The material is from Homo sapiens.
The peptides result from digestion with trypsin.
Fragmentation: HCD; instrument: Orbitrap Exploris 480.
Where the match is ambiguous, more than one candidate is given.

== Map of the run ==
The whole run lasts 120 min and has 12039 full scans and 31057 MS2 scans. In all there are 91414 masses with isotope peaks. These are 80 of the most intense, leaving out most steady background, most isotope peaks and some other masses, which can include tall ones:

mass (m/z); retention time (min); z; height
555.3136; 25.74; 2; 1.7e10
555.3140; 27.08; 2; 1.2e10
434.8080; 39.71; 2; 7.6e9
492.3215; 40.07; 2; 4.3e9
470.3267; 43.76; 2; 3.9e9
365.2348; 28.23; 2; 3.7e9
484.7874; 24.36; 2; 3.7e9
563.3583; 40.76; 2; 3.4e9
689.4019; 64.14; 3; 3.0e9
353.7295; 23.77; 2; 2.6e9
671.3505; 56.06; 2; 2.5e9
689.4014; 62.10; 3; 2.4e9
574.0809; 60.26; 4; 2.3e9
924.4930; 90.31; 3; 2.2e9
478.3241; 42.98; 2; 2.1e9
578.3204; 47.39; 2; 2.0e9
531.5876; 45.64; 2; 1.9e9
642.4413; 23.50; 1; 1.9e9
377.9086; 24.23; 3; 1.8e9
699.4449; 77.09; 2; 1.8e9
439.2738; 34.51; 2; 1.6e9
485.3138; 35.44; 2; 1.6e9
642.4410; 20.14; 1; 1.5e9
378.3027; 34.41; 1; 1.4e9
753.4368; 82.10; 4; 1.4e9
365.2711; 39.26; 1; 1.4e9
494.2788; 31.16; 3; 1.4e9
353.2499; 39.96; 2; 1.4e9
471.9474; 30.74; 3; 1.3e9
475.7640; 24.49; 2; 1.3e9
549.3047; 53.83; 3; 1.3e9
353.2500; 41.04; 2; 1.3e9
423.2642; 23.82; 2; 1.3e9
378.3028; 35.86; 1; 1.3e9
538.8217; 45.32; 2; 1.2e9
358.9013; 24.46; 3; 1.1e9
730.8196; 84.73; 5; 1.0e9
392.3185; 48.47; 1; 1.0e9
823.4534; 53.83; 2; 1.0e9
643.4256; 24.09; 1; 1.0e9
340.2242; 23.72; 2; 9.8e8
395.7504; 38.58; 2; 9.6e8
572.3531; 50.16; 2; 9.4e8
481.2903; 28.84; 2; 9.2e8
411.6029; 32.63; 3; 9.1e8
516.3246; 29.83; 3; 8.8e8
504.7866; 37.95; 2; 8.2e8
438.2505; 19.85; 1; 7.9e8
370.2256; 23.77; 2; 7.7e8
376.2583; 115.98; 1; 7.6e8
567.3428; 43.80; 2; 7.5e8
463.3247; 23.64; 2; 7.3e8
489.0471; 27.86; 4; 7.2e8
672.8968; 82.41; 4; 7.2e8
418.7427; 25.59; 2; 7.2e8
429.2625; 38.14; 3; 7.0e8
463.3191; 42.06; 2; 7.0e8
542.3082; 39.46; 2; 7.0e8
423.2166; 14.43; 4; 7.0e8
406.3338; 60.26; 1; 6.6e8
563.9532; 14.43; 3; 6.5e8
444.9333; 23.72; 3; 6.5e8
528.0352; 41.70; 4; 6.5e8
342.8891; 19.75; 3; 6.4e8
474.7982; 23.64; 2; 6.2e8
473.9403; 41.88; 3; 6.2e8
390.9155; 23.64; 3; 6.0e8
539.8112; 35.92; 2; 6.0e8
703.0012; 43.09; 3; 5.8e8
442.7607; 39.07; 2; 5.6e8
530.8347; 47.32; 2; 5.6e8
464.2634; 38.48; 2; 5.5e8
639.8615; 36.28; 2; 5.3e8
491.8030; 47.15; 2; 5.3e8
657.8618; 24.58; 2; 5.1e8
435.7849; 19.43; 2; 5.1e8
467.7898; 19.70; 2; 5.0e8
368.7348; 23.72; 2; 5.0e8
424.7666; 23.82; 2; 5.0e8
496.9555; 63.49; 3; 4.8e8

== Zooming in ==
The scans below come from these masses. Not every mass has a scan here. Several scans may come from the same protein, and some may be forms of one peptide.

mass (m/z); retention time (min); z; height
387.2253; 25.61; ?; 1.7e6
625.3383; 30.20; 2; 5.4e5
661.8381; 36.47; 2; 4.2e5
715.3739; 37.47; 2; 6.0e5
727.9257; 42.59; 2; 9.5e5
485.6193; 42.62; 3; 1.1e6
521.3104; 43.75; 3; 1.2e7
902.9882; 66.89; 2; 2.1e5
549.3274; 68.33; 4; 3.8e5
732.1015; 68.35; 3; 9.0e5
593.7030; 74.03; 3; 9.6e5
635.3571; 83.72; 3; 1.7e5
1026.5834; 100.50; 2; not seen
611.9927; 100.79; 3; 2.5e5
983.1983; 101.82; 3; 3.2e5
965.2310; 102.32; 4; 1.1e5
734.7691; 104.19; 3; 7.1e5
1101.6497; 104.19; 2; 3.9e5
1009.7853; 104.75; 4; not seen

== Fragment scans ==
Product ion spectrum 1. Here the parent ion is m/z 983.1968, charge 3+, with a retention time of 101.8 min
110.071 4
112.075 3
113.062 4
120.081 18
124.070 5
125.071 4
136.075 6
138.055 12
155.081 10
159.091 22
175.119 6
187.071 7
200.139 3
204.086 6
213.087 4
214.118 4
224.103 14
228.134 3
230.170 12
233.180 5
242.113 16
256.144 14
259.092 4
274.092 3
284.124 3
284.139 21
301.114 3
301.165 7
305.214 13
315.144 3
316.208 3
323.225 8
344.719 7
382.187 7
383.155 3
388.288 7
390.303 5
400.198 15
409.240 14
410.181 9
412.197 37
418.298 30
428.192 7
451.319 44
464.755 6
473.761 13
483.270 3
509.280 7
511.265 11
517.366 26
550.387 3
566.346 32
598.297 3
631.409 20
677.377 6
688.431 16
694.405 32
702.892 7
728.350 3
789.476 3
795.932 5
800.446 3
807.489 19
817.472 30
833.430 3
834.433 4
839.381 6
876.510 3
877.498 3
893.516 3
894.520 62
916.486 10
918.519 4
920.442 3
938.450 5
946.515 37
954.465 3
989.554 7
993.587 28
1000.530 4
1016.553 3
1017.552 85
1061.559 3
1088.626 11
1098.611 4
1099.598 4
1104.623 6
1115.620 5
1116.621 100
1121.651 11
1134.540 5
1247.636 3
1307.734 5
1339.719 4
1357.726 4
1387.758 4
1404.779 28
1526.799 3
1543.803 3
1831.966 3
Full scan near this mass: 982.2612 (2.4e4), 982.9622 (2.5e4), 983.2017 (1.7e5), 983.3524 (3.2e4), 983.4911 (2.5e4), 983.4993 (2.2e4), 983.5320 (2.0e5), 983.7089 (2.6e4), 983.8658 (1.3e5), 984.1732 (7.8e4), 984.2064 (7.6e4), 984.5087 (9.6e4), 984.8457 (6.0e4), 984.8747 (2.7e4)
Putative IDs:
1) [TMTpro]-IVNGEEAVPGSWPWQVSLQDK[TMTpro]	secure, 99%
What each peak is:
155.081	int. PG
159.091	W immonium
187.071	int. GE
200.139	int. QV-CO
214.118	int. VN
224.103	int. PGS-H2O
228.134	int. QV
242.113	int. PGS
256.144	int. WP-CO
259.092	int. EE
284.139	int. WP
301.114	int. NGE
305.214	tag ion
315.144	int. WQ
390.303	a1
412.197	int. PWQ
418.298	b1
428.192	int. PGSW
451.319	y1
511.265	int. PWQV
517.366	b2
566.346	y2
598.297	int. PWQVS
631.409	b3
677.377	y3-NH3
688.431	b4
694.405	y3
702.892	y9^2
789.476	y4-H2O
795.932	y10^2
800.446	b5-NH3
807.489	y4
817.472	b5
876.510	y5-H2O
877.498	y5-NH3
894.520	y5
916.486	y13^2
918.519	a6
946.515	b6
989.554	a7
993.587	y6
1000.530	b7-NH3
1017.552	b7
1088.626	a8
1098.611	b8-H2O
1099.598	b8-NH3
1104.623	y7-NH3
1116.621	b8
1121.651	y7
1307.734	y8
1339.719	b11-H2O
1357.726	b11
1387.758	y9-NH3
1404.779	y9
1543.803	b12
1831.966	y13

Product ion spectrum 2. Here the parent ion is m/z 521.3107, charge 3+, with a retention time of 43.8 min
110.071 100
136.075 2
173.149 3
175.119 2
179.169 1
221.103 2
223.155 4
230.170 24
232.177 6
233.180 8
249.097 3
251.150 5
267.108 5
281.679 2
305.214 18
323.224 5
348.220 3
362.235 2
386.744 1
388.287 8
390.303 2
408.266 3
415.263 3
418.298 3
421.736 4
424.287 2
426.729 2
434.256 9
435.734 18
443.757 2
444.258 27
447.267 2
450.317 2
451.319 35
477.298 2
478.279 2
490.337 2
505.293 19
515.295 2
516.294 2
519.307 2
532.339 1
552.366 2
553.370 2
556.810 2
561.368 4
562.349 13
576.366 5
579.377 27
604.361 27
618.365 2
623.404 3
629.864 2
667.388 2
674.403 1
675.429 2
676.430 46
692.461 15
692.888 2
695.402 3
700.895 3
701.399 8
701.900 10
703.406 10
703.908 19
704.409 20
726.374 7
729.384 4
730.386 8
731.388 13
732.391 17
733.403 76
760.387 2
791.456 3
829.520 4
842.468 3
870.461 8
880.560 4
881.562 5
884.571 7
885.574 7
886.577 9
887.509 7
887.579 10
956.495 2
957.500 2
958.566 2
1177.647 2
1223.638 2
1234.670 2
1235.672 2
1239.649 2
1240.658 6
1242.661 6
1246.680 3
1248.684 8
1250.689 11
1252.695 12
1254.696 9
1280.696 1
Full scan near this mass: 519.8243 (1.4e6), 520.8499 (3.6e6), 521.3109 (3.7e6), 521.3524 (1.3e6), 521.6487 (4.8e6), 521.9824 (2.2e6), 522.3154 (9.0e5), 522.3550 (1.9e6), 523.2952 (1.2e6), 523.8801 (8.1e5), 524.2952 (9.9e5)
Putative IDs:
1) [TMTpro]-EAVEHLQK[TMTpro]	secure, 99%
What each peak is:
110.071	H immonium
223.155	int. HL-CO
249.097	int. EH-H2O
251.150	int. HL
267.108	int. EH
281.679	y2-NH3^2
305.214	tag ion
415.263	y4^2
426.729	b5-H2O^2
434.256	b1
435.734	b5^2
451.319	y1
477.298	a2
505.293	b2
561.368	y2-H2O
562.349	y2-NH3
576.366	a3
579.377	y2
604.361	b3
675.429	y3-NH3
692.461	y3
733.403	b4
829.520	y4
842.468	a5
870.461	b5
958.566	y5

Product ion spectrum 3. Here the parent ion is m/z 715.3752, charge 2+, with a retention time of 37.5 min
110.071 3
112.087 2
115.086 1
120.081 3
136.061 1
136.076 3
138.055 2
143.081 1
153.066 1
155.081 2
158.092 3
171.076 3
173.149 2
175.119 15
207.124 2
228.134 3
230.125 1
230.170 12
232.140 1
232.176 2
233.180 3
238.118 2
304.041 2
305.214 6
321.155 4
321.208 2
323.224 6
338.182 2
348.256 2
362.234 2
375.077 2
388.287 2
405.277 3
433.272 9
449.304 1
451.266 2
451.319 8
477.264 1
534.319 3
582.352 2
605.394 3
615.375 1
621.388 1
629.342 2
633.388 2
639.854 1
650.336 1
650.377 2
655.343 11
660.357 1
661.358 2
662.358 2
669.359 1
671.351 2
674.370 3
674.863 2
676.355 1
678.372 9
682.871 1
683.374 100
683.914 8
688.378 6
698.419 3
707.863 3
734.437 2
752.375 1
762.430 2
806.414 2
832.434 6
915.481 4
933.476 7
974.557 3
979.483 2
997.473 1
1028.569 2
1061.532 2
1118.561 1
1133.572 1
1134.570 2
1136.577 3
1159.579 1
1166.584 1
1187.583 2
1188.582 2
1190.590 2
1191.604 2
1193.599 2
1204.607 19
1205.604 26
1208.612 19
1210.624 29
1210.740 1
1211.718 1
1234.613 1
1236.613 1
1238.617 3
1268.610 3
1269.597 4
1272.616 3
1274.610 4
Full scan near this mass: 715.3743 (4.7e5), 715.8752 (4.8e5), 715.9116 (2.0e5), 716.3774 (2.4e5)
Putative IDs:
1) [TMTpro]-QTGSPGM[Oxidation]IYR	probable, 90%
What each peak is:
112.087	R-NH3 immonium
136.076	Y immonium
158.092	y1-NH3
175.119	y1
305.214	tag ion
321.155	y2-NH3
338.182	y2
405.277	a1
433.272	b1
451.266	y3
534.319	b2
650.377	a4
660.357	b4-H2O
678.372	b4
683.374	precursor-CH4SO^2
688.378	y6-CH4SO
752.375	y6
832.434	y8-CH4SO
915.481	b7-CH4SO
933.476	y9-CH4SO
979.483	b7
997.473	y9
1028.569	b8-CH4SO

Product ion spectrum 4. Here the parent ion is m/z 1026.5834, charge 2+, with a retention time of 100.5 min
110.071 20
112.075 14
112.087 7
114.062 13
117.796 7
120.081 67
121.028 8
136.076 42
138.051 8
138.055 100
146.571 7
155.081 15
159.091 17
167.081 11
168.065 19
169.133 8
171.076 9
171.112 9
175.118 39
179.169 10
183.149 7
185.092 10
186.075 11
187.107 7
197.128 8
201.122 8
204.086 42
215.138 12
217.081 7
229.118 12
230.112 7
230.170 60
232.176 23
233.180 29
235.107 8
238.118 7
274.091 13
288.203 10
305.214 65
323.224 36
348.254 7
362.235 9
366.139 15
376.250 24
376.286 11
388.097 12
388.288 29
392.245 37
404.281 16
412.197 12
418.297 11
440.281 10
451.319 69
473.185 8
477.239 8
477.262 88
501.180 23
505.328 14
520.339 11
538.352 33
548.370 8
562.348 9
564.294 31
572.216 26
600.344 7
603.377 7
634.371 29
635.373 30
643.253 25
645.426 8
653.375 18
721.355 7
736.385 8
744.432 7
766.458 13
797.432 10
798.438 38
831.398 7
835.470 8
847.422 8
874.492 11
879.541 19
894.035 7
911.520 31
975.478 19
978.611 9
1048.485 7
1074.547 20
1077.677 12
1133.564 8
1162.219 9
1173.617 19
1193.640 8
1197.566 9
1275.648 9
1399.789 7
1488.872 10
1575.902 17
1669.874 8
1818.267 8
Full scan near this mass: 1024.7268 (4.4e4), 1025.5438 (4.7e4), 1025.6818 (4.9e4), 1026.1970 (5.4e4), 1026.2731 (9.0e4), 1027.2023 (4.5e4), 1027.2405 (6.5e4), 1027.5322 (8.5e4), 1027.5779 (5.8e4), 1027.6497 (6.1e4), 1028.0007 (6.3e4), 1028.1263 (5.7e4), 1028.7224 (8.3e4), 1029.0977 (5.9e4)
Putative IDs:
1) [TMTpro]-GDSPWQVVLLDSK[TMTpro]	secure, 99%
What each peak is:
159.091	W immonium
305.214	tag ion
362.235	b1
412.197	int. PWQ
451.319	y1
477.262	b2
520.339	y2-H2O
538.352	y2
564.294	b3
603.377	y8^2
635.373	y3-H2O
653.375	y3
766.458	y4
847.422	b5
879.541	y5
975.478	b6
978.611	y6
1074.547	b7
1077.677	y7
1173.617	b8
1399.789	b10
1488.872	y10
1575.902	y11

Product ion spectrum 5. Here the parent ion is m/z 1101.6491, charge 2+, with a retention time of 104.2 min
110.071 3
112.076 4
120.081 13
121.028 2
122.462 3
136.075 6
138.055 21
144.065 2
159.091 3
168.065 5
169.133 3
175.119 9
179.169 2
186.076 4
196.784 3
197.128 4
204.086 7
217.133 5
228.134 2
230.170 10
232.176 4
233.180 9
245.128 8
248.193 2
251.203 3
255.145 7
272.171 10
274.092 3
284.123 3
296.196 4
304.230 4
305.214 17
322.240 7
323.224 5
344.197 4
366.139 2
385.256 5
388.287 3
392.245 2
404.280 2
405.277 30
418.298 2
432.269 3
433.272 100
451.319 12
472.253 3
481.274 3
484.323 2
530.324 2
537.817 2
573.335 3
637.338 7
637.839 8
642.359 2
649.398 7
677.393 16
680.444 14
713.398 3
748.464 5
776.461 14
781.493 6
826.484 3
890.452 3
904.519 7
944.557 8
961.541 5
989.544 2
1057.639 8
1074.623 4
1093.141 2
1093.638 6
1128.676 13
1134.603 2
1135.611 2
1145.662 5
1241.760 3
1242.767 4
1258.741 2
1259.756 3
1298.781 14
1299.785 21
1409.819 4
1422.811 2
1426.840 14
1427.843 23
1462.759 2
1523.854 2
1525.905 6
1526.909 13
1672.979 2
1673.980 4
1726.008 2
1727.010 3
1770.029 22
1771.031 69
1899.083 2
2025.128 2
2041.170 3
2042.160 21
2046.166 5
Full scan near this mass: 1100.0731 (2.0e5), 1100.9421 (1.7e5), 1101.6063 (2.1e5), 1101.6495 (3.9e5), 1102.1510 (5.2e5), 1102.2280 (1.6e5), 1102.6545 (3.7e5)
Putative IDs:
1) [TMTpro]-QPFVQGLALYTPVVLPR	secure, 99%
What each peak is:
120.081	F immonium
136.075	Y immonium
169.133	int. PV-CO
175.119	y1
197.128	int. PV
217.133	int. PF-CO
228.134	int. VQ
245.128	int. PF
255.145	y2-NH3
272.171	y2
296.196	int. PVV
305.214	tag ion
344.197	int. PFV
385.256	y3
405.277	a1
433.272	b1
472.253	int. PFVQ
484.323	y4
530.324	b2
642.359	int. PFVQGL
649.398	a3
677.393	b3
680.444	y6
748.464	a4
776.461	b4
781.493	y7
904.519	b5
944.557	y8
961.541	b6
1057.639	y9
1074.623	b7
1093.141	precursor-NH3^2
1128.676	y10
1145.662	b8
1241.760	y11
1242.767	y11 13C
1258.741	b9
1298.781	y12
1299.785	y12 13C
1409.819	y13-NH3
1426.840	y13
1427.843	y13 13C
1525.905	y14
1672.979	y15
1673.980	y15 13C
1770.029	y16

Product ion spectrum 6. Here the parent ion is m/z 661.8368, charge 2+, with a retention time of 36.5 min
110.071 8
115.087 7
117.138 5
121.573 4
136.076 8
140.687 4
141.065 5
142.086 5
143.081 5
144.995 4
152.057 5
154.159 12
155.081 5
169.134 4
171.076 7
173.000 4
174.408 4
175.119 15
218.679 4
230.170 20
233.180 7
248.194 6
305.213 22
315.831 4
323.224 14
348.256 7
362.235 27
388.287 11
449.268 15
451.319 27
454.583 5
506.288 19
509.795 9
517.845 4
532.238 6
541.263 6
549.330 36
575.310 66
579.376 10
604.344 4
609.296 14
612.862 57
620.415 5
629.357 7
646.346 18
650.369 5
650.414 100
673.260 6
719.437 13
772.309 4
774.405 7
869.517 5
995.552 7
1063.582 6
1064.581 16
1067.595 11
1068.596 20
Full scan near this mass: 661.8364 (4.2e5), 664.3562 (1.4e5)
Putative IDs: none found

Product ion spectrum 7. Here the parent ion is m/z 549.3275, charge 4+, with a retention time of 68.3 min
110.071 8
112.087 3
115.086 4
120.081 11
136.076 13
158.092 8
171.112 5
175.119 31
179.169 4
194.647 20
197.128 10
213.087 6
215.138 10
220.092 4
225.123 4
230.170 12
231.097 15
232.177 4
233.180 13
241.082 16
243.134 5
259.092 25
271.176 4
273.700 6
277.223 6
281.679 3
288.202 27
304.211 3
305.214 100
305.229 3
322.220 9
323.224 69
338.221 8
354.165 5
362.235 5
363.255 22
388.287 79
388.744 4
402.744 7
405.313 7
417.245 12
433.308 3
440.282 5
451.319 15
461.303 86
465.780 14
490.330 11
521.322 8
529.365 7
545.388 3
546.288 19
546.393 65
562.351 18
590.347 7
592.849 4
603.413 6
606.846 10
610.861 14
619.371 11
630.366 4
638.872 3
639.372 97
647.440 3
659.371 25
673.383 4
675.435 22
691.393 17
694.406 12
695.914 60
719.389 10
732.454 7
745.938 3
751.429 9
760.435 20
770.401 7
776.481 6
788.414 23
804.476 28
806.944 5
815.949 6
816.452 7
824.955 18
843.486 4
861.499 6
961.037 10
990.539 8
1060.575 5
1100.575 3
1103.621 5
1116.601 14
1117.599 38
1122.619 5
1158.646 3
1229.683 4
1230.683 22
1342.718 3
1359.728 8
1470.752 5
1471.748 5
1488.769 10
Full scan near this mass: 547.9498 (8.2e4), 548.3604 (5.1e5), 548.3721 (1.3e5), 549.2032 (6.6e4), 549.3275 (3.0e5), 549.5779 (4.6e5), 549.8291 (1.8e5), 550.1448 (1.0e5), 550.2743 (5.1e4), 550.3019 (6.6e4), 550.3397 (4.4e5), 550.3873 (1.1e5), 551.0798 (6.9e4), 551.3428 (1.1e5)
Putative IDs:
1) LK[TMTpro]EEIGK[TMTpro]ELEELR	secure, 99%
What each peak is:
112.087	R-NH3 immonium
158.092	y1-NH3
175.119	y1
271.176	y2-NH3
273.700	b2^2
288.202	y2
305.214	tag ion
338.221	b3^2
402.744	b4^2
417.245	y3
529.365	b2-NH3
546.288	y4
546.393	b2
603.413	int. IGK[TMTpro]
610.861	y7^2
619.371	int. GK[TMTpro]E
630.366	y8-H2O^2
639.372	y8^2
647.440	a3
659.371	y5
673.383	int. K[TMTpro]EE-H2O
675.435	b3
691.393	int. K[TMTpro]EE
694.406	y12^3
695.914	y9^2
732.454	int. EIGK[TMTpro]
751.429	y10-H2O^2
760.435	y10^2
770.401	y6-H2O
776.481	a4
788.414	y6
804.476	b4
815.949	y11-H2O^2
816.452	y11-H2O^2 13C
824.955	y11^2

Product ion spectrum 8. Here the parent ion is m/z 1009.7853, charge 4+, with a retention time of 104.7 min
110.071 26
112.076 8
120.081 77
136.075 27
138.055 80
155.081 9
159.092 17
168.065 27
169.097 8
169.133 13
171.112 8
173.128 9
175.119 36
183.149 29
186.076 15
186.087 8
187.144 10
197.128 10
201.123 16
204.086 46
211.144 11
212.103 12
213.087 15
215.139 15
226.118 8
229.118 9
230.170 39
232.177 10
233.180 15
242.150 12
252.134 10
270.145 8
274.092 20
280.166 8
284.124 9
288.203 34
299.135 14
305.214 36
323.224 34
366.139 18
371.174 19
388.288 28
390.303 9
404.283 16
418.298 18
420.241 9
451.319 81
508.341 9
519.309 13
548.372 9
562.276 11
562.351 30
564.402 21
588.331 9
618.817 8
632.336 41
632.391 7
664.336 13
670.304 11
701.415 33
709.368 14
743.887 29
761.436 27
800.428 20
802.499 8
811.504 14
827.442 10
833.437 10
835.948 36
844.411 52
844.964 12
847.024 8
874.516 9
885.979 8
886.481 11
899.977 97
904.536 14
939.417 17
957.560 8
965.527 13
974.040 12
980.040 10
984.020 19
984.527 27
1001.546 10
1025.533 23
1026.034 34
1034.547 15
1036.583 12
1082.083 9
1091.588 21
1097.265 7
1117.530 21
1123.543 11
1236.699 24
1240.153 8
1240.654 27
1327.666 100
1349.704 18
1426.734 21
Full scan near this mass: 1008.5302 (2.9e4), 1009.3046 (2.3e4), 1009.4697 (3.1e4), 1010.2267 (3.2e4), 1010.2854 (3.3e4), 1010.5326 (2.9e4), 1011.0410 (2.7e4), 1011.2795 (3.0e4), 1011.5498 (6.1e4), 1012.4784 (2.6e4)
Putative IDs:
1) [TMTpro]-STTDN[Deamidated]DIALLHLAQPATLSQTIVPIC[Carbamidomethyl]LPDSGLAER	probable, 90%
What each peak is:
110.071	H immonium
175.119	y1
242.150	int. GLA
252.134	int. PAT-H2O
270.145	int. PAT
305.214	tag ion
371.174	int. PIC[Carbamidomethyl]
632.336	y6
664.336	y12^2
709.368	b4
743.887	b11^2
800.428	b12^2
827.442	b13-NH3^2
835.948	b13^2
844.411	y8
899.977	b14^2
939.417	b6
984.020	b16^2
984.527	b16^2 13C
1025.533	b17-H2O^2
1026.034	b17-NH3^2
1034.547	b17^2
1082.083	b18-H2O^2
1117.530	y10
1123.543	b8
1240.153	b21-H2O^2
1240.654	b21-NH3^2
1327.666	y12
1349.704	b10
1426.734	y13

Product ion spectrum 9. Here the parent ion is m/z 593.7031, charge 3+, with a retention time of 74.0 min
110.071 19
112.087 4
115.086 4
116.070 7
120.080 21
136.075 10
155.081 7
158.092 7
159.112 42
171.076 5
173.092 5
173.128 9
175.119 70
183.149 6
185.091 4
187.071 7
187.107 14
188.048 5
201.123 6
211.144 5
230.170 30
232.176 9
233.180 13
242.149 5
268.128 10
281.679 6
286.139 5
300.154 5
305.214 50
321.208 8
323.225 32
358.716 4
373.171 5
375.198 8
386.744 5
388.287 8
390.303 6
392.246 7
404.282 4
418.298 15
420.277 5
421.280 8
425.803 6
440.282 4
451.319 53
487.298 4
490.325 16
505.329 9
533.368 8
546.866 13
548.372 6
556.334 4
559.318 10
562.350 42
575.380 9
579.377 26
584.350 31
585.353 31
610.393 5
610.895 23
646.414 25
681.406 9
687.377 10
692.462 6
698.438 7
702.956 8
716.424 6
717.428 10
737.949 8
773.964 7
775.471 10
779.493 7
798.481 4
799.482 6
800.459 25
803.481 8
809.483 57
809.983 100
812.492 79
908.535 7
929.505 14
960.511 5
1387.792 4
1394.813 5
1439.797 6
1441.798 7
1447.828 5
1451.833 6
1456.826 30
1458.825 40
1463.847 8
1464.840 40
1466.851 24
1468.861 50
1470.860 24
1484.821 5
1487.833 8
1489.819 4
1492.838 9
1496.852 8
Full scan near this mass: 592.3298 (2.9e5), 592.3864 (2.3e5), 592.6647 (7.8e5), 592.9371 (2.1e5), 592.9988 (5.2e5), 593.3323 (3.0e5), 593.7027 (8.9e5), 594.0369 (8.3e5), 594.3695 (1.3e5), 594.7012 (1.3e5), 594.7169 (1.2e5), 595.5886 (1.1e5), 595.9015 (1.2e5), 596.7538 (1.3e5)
Putative IDs:
1) [TMTpro]-LK[TMTpro]ELQAIAER	secure, 99%
What each peak is:
112.087	R-NH3 immonium
158.092	y1-NH3
175.119	y1
305.214	tag ion
375.198	y3
390.303	a1
418.298	b1
425.803	b2^2
490.325	b3^2
546.866	b4^2
559.318	y5
610.895	b5^2
646.414	b6^2
681.406	y9^2
687.377	y6
702.956	b7^2
800.459	y7
929.505	y8

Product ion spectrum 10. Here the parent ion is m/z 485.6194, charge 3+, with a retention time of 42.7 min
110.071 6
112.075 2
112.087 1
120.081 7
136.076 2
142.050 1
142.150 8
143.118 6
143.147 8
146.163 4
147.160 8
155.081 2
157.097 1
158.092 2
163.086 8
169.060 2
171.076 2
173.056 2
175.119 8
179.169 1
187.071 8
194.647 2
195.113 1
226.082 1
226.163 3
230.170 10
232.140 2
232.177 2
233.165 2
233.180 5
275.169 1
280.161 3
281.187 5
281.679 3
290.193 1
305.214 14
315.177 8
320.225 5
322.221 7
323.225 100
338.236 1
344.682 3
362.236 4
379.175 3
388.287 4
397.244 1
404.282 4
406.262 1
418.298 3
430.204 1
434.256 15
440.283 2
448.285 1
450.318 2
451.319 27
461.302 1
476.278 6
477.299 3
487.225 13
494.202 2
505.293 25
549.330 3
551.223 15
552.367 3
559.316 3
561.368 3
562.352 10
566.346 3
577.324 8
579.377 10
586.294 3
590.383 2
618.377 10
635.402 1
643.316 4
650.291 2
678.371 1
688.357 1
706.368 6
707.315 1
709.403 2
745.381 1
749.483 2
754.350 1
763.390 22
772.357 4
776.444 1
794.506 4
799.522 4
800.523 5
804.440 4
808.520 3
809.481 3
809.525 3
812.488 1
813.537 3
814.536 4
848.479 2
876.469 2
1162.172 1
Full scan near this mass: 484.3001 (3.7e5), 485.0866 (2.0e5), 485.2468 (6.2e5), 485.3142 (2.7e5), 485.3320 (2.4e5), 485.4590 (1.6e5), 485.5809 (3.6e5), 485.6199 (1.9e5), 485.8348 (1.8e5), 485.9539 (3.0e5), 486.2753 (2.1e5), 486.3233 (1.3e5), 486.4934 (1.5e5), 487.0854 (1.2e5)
Putative IDs:
1) [TMTpro]-GNTEGLQK[TMTpro]	secure, 99%
What each peak is:
226.163	y1^2
281.679	y2-NH3^2
290.193	y2^2
305.214	tag ion
362.236	b1
448.285	a2
451.319	y1
476.278	b2
549.330	a3
559.316	b3-H2O
561.368	y2-H2O
562.352	y2-NH3
577.324	b3
579.377	y2
678.371	a4
688.357	b4-H2O
706.368	b4
745.381	b5-H2O
749.483	y4
763.390	b5
848.479	a6
876.469	b6

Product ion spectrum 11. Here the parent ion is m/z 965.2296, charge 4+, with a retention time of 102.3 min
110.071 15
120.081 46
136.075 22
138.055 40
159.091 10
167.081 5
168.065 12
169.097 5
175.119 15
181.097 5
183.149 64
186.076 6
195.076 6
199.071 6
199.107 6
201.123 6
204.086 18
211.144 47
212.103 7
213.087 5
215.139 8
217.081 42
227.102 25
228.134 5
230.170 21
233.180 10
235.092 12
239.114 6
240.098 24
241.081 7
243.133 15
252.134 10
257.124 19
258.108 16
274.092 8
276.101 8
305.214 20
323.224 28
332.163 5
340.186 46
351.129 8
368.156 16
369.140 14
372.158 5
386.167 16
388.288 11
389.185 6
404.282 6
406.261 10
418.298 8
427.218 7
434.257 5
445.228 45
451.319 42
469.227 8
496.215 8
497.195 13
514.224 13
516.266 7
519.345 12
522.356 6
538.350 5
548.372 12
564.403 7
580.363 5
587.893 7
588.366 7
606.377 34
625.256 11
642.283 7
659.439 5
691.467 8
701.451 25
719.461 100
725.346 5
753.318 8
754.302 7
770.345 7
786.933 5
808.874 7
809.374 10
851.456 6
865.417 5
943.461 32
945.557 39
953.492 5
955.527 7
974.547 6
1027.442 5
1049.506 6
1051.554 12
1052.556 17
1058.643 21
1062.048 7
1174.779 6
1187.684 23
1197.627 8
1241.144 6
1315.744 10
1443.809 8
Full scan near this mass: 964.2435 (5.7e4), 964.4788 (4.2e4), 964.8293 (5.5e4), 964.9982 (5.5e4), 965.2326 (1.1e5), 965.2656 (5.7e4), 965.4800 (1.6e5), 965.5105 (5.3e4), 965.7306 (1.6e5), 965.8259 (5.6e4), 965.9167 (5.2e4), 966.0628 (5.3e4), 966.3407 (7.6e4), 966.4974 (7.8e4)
Putative IDs:
1) [TMTpro]-TLSLPELEQQQEQQQEQQQEQVQM[Oxidation]LAPLES	probable, 90%
What each peak is:
217.081	y2-H2O
235.092	y2
305.214	tag ion
332.163	int. M[Oxidation]LA
340.186	int. LPE
368.156	int. EQQ-H2O
386.167	int. EQQ
389.185	int. QM[Oxidation]L
406.261	b1
427.218	y4-H2O
445.228	y4
469.227	int. PELE
514.224	int. EQQQ
516.266	y5
519.345	b2
588.366	b3-H2O
606.377	b3
691.467	a4
701.451	b4-H2O
719.461	b4
725.346	int. PELEQQ
945.557	b6
1058.643	b7
1187.684	b8
1315.744	b9
1443.809	b10

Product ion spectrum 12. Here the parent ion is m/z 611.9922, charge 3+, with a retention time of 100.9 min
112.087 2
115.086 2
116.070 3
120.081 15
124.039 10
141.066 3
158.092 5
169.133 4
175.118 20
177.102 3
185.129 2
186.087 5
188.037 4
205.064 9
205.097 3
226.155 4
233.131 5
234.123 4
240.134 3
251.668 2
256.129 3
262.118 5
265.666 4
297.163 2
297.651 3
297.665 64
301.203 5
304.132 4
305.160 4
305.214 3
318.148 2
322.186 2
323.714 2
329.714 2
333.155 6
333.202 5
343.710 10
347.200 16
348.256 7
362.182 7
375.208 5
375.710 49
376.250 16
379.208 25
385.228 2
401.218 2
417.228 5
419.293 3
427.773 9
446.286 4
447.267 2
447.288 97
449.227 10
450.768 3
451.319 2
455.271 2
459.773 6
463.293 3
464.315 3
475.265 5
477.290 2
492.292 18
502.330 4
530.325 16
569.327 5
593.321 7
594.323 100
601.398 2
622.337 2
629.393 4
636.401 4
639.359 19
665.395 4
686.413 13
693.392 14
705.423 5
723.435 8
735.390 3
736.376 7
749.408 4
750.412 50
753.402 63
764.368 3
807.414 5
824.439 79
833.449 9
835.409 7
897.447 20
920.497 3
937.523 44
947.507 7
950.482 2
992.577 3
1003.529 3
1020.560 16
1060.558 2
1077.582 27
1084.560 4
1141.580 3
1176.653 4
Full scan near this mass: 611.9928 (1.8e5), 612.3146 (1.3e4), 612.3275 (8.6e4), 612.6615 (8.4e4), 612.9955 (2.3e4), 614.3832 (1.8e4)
Putative IDs:
1) [TMTpro]-AAM[Oxidation]VGM[Oxidation]LANFLGFR	secure, 99%
What each peak is:
112.087	R-NH3 immonium
120.081	F immonium
158.092	y1-NH3
175.118	y1
177.102	int. GF-CO
185.129	int. LA
186.087	int. AN
205.064	int. GM[Oxidation]
205.097	int. GF
234.123	int. NF-CO
262.118	int. NF
304.132	int. M[Oxidation]VG
305.160	y2-NH3
305.214	tag ion
318.148	int. AM[Oxidation]V
322.186	y2
333.155	int. ANF
348.256	a1
362.182	y3-NH3
376.250	b1
379.208	y3
419.293	a2
447.288	b2
475.265	y4-NH3
492.292	y4
530.325	b3-CH4SO
594.323	b3
622.337	y5-NH3
629.393	b4-CH4SO
639.359	y5
665.395	a4
686.413	b5-CH4SO
693.392	b4
736.376	y6-NH3
750.412	b5
753.402	y6
807.414	y7-NH3
824.439	y7
833.449	b6-CH4SO
897.447	b6
920.497	y8-NH3
937.523	y8
1020.560	y9-CH4SO
1077.582	y10-CH4SO
1084.560	y9
1141.580	y10
1176.653	y11-CH4SO

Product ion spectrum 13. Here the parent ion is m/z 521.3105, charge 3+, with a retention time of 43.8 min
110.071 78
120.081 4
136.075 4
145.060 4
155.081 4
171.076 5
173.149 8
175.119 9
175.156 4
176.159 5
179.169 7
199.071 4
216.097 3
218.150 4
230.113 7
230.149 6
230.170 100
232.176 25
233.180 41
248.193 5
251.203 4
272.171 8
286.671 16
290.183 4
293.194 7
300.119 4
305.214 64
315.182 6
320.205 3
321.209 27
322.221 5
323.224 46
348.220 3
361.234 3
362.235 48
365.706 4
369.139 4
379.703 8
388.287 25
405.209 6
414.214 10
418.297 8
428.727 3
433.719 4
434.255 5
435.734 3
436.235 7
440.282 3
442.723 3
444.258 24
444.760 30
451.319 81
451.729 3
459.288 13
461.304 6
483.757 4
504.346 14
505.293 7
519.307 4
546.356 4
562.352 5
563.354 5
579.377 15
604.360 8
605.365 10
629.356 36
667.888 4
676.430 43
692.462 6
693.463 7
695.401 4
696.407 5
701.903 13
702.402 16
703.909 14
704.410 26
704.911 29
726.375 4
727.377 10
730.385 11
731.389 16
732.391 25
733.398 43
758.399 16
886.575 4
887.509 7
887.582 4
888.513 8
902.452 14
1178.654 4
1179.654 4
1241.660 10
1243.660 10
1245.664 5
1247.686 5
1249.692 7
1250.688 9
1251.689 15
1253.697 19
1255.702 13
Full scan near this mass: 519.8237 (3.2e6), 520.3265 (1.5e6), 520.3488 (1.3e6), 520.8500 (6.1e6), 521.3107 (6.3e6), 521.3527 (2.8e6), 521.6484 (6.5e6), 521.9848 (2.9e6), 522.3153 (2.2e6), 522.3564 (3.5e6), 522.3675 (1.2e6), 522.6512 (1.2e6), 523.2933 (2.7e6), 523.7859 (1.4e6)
Same precursor as scan 2 and at about the same time. Recurring here: that scan's b1, b2, b3, b4, b5^2, y1, y2 and y3.
Putative IDs:
1) [TMTpro]-EAVEHLQK[TMTpro]	secure, 98%
What each peak is:
110.071	H immonium
305.214	tag ion
434.255	b1
435.734	b5^2
451.319	y1
505.293	b2
562.352	y2-NH3
579.377	y2
604.360	b3
692.462	y3
733.398	b4

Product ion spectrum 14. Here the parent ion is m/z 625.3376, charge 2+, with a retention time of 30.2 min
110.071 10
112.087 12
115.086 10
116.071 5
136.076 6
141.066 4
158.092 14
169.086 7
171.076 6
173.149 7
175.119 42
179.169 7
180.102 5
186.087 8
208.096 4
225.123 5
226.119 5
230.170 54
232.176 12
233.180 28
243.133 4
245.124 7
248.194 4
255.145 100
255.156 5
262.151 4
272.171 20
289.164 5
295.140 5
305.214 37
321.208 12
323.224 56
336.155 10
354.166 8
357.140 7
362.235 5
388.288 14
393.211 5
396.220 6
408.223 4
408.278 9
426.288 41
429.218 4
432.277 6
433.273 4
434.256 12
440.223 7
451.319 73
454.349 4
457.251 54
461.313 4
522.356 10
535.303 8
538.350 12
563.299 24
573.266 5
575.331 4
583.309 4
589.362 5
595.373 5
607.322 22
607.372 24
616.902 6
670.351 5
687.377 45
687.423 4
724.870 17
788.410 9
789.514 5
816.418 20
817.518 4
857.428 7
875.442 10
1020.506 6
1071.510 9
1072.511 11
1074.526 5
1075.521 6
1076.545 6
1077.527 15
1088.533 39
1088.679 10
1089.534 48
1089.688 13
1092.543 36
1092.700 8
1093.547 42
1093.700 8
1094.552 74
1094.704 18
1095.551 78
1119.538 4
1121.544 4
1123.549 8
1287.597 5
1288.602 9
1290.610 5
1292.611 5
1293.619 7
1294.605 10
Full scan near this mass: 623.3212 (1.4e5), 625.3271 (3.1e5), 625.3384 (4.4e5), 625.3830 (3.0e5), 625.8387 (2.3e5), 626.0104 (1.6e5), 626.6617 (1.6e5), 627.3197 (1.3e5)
Putative IDs:
1) [TMTpro]-EEPQSISR	probable, 90%
What each peak is:
112.087	R-NH3 immonium
158.092	y1-NH3
175.119	y1
245.124	y2-NH3
262.151	y2
305.214	tag ion
434.256	b1
535.303	a2
563.299	b2
670.351	y6-NH3
687.377	y6
788.410	b4
816.418	y7
857.428	b5-H2O
875.442	b5

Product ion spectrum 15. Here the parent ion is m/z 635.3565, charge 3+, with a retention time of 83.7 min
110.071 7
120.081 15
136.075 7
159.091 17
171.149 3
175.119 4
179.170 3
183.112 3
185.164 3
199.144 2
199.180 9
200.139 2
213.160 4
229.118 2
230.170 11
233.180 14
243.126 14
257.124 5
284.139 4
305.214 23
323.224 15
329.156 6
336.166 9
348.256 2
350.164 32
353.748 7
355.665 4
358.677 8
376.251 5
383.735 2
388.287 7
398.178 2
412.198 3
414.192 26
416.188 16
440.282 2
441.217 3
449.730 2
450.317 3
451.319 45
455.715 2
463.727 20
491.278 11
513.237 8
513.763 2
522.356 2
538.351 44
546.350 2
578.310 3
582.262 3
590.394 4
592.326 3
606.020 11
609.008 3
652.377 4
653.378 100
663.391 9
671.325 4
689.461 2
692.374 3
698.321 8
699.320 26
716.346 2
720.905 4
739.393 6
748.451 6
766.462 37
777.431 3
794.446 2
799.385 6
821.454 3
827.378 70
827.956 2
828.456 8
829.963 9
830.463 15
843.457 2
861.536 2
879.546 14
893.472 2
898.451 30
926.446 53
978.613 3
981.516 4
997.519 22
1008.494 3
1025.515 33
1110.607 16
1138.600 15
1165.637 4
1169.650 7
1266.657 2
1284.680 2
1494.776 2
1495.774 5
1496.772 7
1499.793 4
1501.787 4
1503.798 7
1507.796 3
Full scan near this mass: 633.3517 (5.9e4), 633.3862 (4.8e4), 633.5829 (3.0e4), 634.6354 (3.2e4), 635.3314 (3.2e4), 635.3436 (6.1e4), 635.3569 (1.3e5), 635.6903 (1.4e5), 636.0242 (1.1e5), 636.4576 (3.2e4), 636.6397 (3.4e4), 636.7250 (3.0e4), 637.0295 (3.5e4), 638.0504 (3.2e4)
Against scan 4, the neutral mass is about 148.10 Da lighter. The peaks in common include that scan's y1, y2, y3, y4, y5 and y6. Shifted by that mass: that scan's b2 to 329.156 (b3 here), b3 to 416.188 (b4 here), b5 to 699.320 (b6 here), b6 to 827.378 (b7 here), b7 to 926.446 (b8 here).
Putative IDs:
1) RGDSPWQVVLLDSK[TMTpro]	secure, 99%
What each peak is:
159.091	W immonium
171.149	int. VV-CO
185.164	int. VL-CO
199.144	int. VV
213.160	int. VL
229.118	int. LD
257.124	b5^2
284.139	int. PW
305.214	tag ion
329.156	b3
350.164	b6^2
383.735	y4^2
398.178	b4-H2O
412.198	int. PWQ
414.192	b7^2
416.188	b4
451.319	y1
463.727	b8^2
513.237	b5
538.351	y2
653.378	y3
671.325	a6
699.320	b6
748.451	y4-H2O
766.462	y4
799.385	a7
827.378	b7
861.536	y5-H2O
879.546	y5
898.451	a8
926.446	b8
978.613	y6
997.519	a9
1008.494	b9-NH3
1025.515	b9
1110.607	a10
1138.600	b10

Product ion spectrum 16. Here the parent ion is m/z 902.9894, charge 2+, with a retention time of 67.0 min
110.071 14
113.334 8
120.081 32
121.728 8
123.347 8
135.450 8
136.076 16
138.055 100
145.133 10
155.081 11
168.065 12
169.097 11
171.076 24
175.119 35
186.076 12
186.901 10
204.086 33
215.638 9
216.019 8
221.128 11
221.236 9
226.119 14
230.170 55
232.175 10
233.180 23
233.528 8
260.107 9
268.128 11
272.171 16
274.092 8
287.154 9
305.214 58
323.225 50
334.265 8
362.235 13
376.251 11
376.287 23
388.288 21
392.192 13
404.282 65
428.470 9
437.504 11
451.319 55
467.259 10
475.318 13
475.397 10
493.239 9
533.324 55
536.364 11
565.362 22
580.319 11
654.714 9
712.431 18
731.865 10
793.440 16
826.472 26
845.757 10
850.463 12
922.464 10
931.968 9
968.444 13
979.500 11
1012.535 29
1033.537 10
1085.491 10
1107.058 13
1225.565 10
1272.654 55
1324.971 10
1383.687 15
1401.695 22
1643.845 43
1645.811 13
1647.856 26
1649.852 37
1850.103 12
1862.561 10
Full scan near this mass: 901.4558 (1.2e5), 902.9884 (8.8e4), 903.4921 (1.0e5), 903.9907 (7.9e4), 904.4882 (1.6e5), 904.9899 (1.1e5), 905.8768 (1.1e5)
Putative IDs:
1) [TMTpro]-VEPYGENFNK[TMTpro]	secure, 99%
What each peak is:
120.081	F immonium
136.076	Y immonium
305.214	tag ion
376.287	a1
404.282	b1
451.319	y1
533.324	b2
565.362	y2
712.431	y3
793.440	b4
826.472	y4
850.463	b5
979.500	b6
1012.535	y6
1272.654	y8
1383.687	y9-H2O
1401.695	y9

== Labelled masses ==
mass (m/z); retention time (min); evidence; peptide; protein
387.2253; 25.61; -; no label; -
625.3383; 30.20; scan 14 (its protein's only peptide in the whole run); [TMTpro]-EEPQSISR; LDAF1 (rests on one peptide)
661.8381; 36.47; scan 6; no label; -
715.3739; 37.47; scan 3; [TMTpro]-QTGSPGM[Oxidation]IYR; KCNAB2
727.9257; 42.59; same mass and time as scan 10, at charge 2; [TMTpro]-GNTEGLQK[TMTpro]; APOA4
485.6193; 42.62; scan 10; [TMTpro]-GNTEGLQK[TMTpro]; APOA4
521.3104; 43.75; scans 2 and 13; [TMTpro]-EAVEHLQK[TMTpro]; APOA4
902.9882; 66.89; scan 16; [TMTpro]-VEPYGENFNK[TMTpro]; APOA4
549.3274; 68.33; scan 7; LK[TMTpro]EEIGK[TMTpro]ELEELR; APOA4
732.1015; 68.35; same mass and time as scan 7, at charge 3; LK[TMTpro]EEIGK[TMTpro]ELEELR; APOA4
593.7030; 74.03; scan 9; [TMTpro]-LK[TMTpro]ELQAIAER; KCNAB2 (or a close relative)
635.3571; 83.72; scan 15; RGDSPWQVVLLDSK[TMTpro]; PROC
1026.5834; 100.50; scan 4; [TMTpro]-GDSPWQVVLLDSK[TMTpro]; PROC
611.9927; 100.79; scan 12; [TMTpro]-AAM[Oxidation]VGM[Oxidation]LANFLGFR; AGT
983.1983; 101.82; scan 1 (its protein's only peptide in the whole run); [TMTpro]-IVNGEEAVPGSWPWQVSLQDK[TMTpro]; Chymotrypsinogen A (P00766) of Bos taurus, a contaminant (rests on one peptide)
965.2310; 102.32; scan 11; [TMTpro]-TLSLPELEQQQEQQQEQQQEQVQM[Oxidation]LAPLES; APOA4
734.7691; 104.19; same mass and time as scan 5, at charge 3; [TMTpro]-QPFVQGLALYTPVVLPR; AGT
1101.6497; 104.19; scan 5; [TMTpro]-QPFVQGLALYTPVVLPR; AGT
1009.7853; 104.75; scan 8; [TMTpro]-STTDN[Deamidated]DIALLHLAQPATLSQTIVPIC[Carbamidomethyl]LPDSGLAER; PROC

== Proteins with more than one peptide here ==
- Scans 2, 7, 10, 11, 13 and 16: 5 peptides of Apolipoprotein A-IV (APOA4, P06727). These scans cover residues 44-51, 98-110, 280-287, 307-316 and 367-396 of its 396 residues.
- Scans 3 and 9: 2 peptides of Isoform 2 of Voltage-gated potassium channel subunit beta-2 (KCNAB2, Q13303-2). These scans cover residues 17-26 and 275-284 of its 353 residues. 1 of the peptides could also come from a close relative.
- Scans 4, 8 and 15: 3 peptides of Vitamin K-dependent protein C (PROC, P04070). These scans cover residues 220-233 and 294-328 of its 461 residues.
- Scans 5 and 12: 2 peptides of Angiotensinogen (AGT, P01019). These scans cover residues 94-107 and 212-228 of its 476 residues.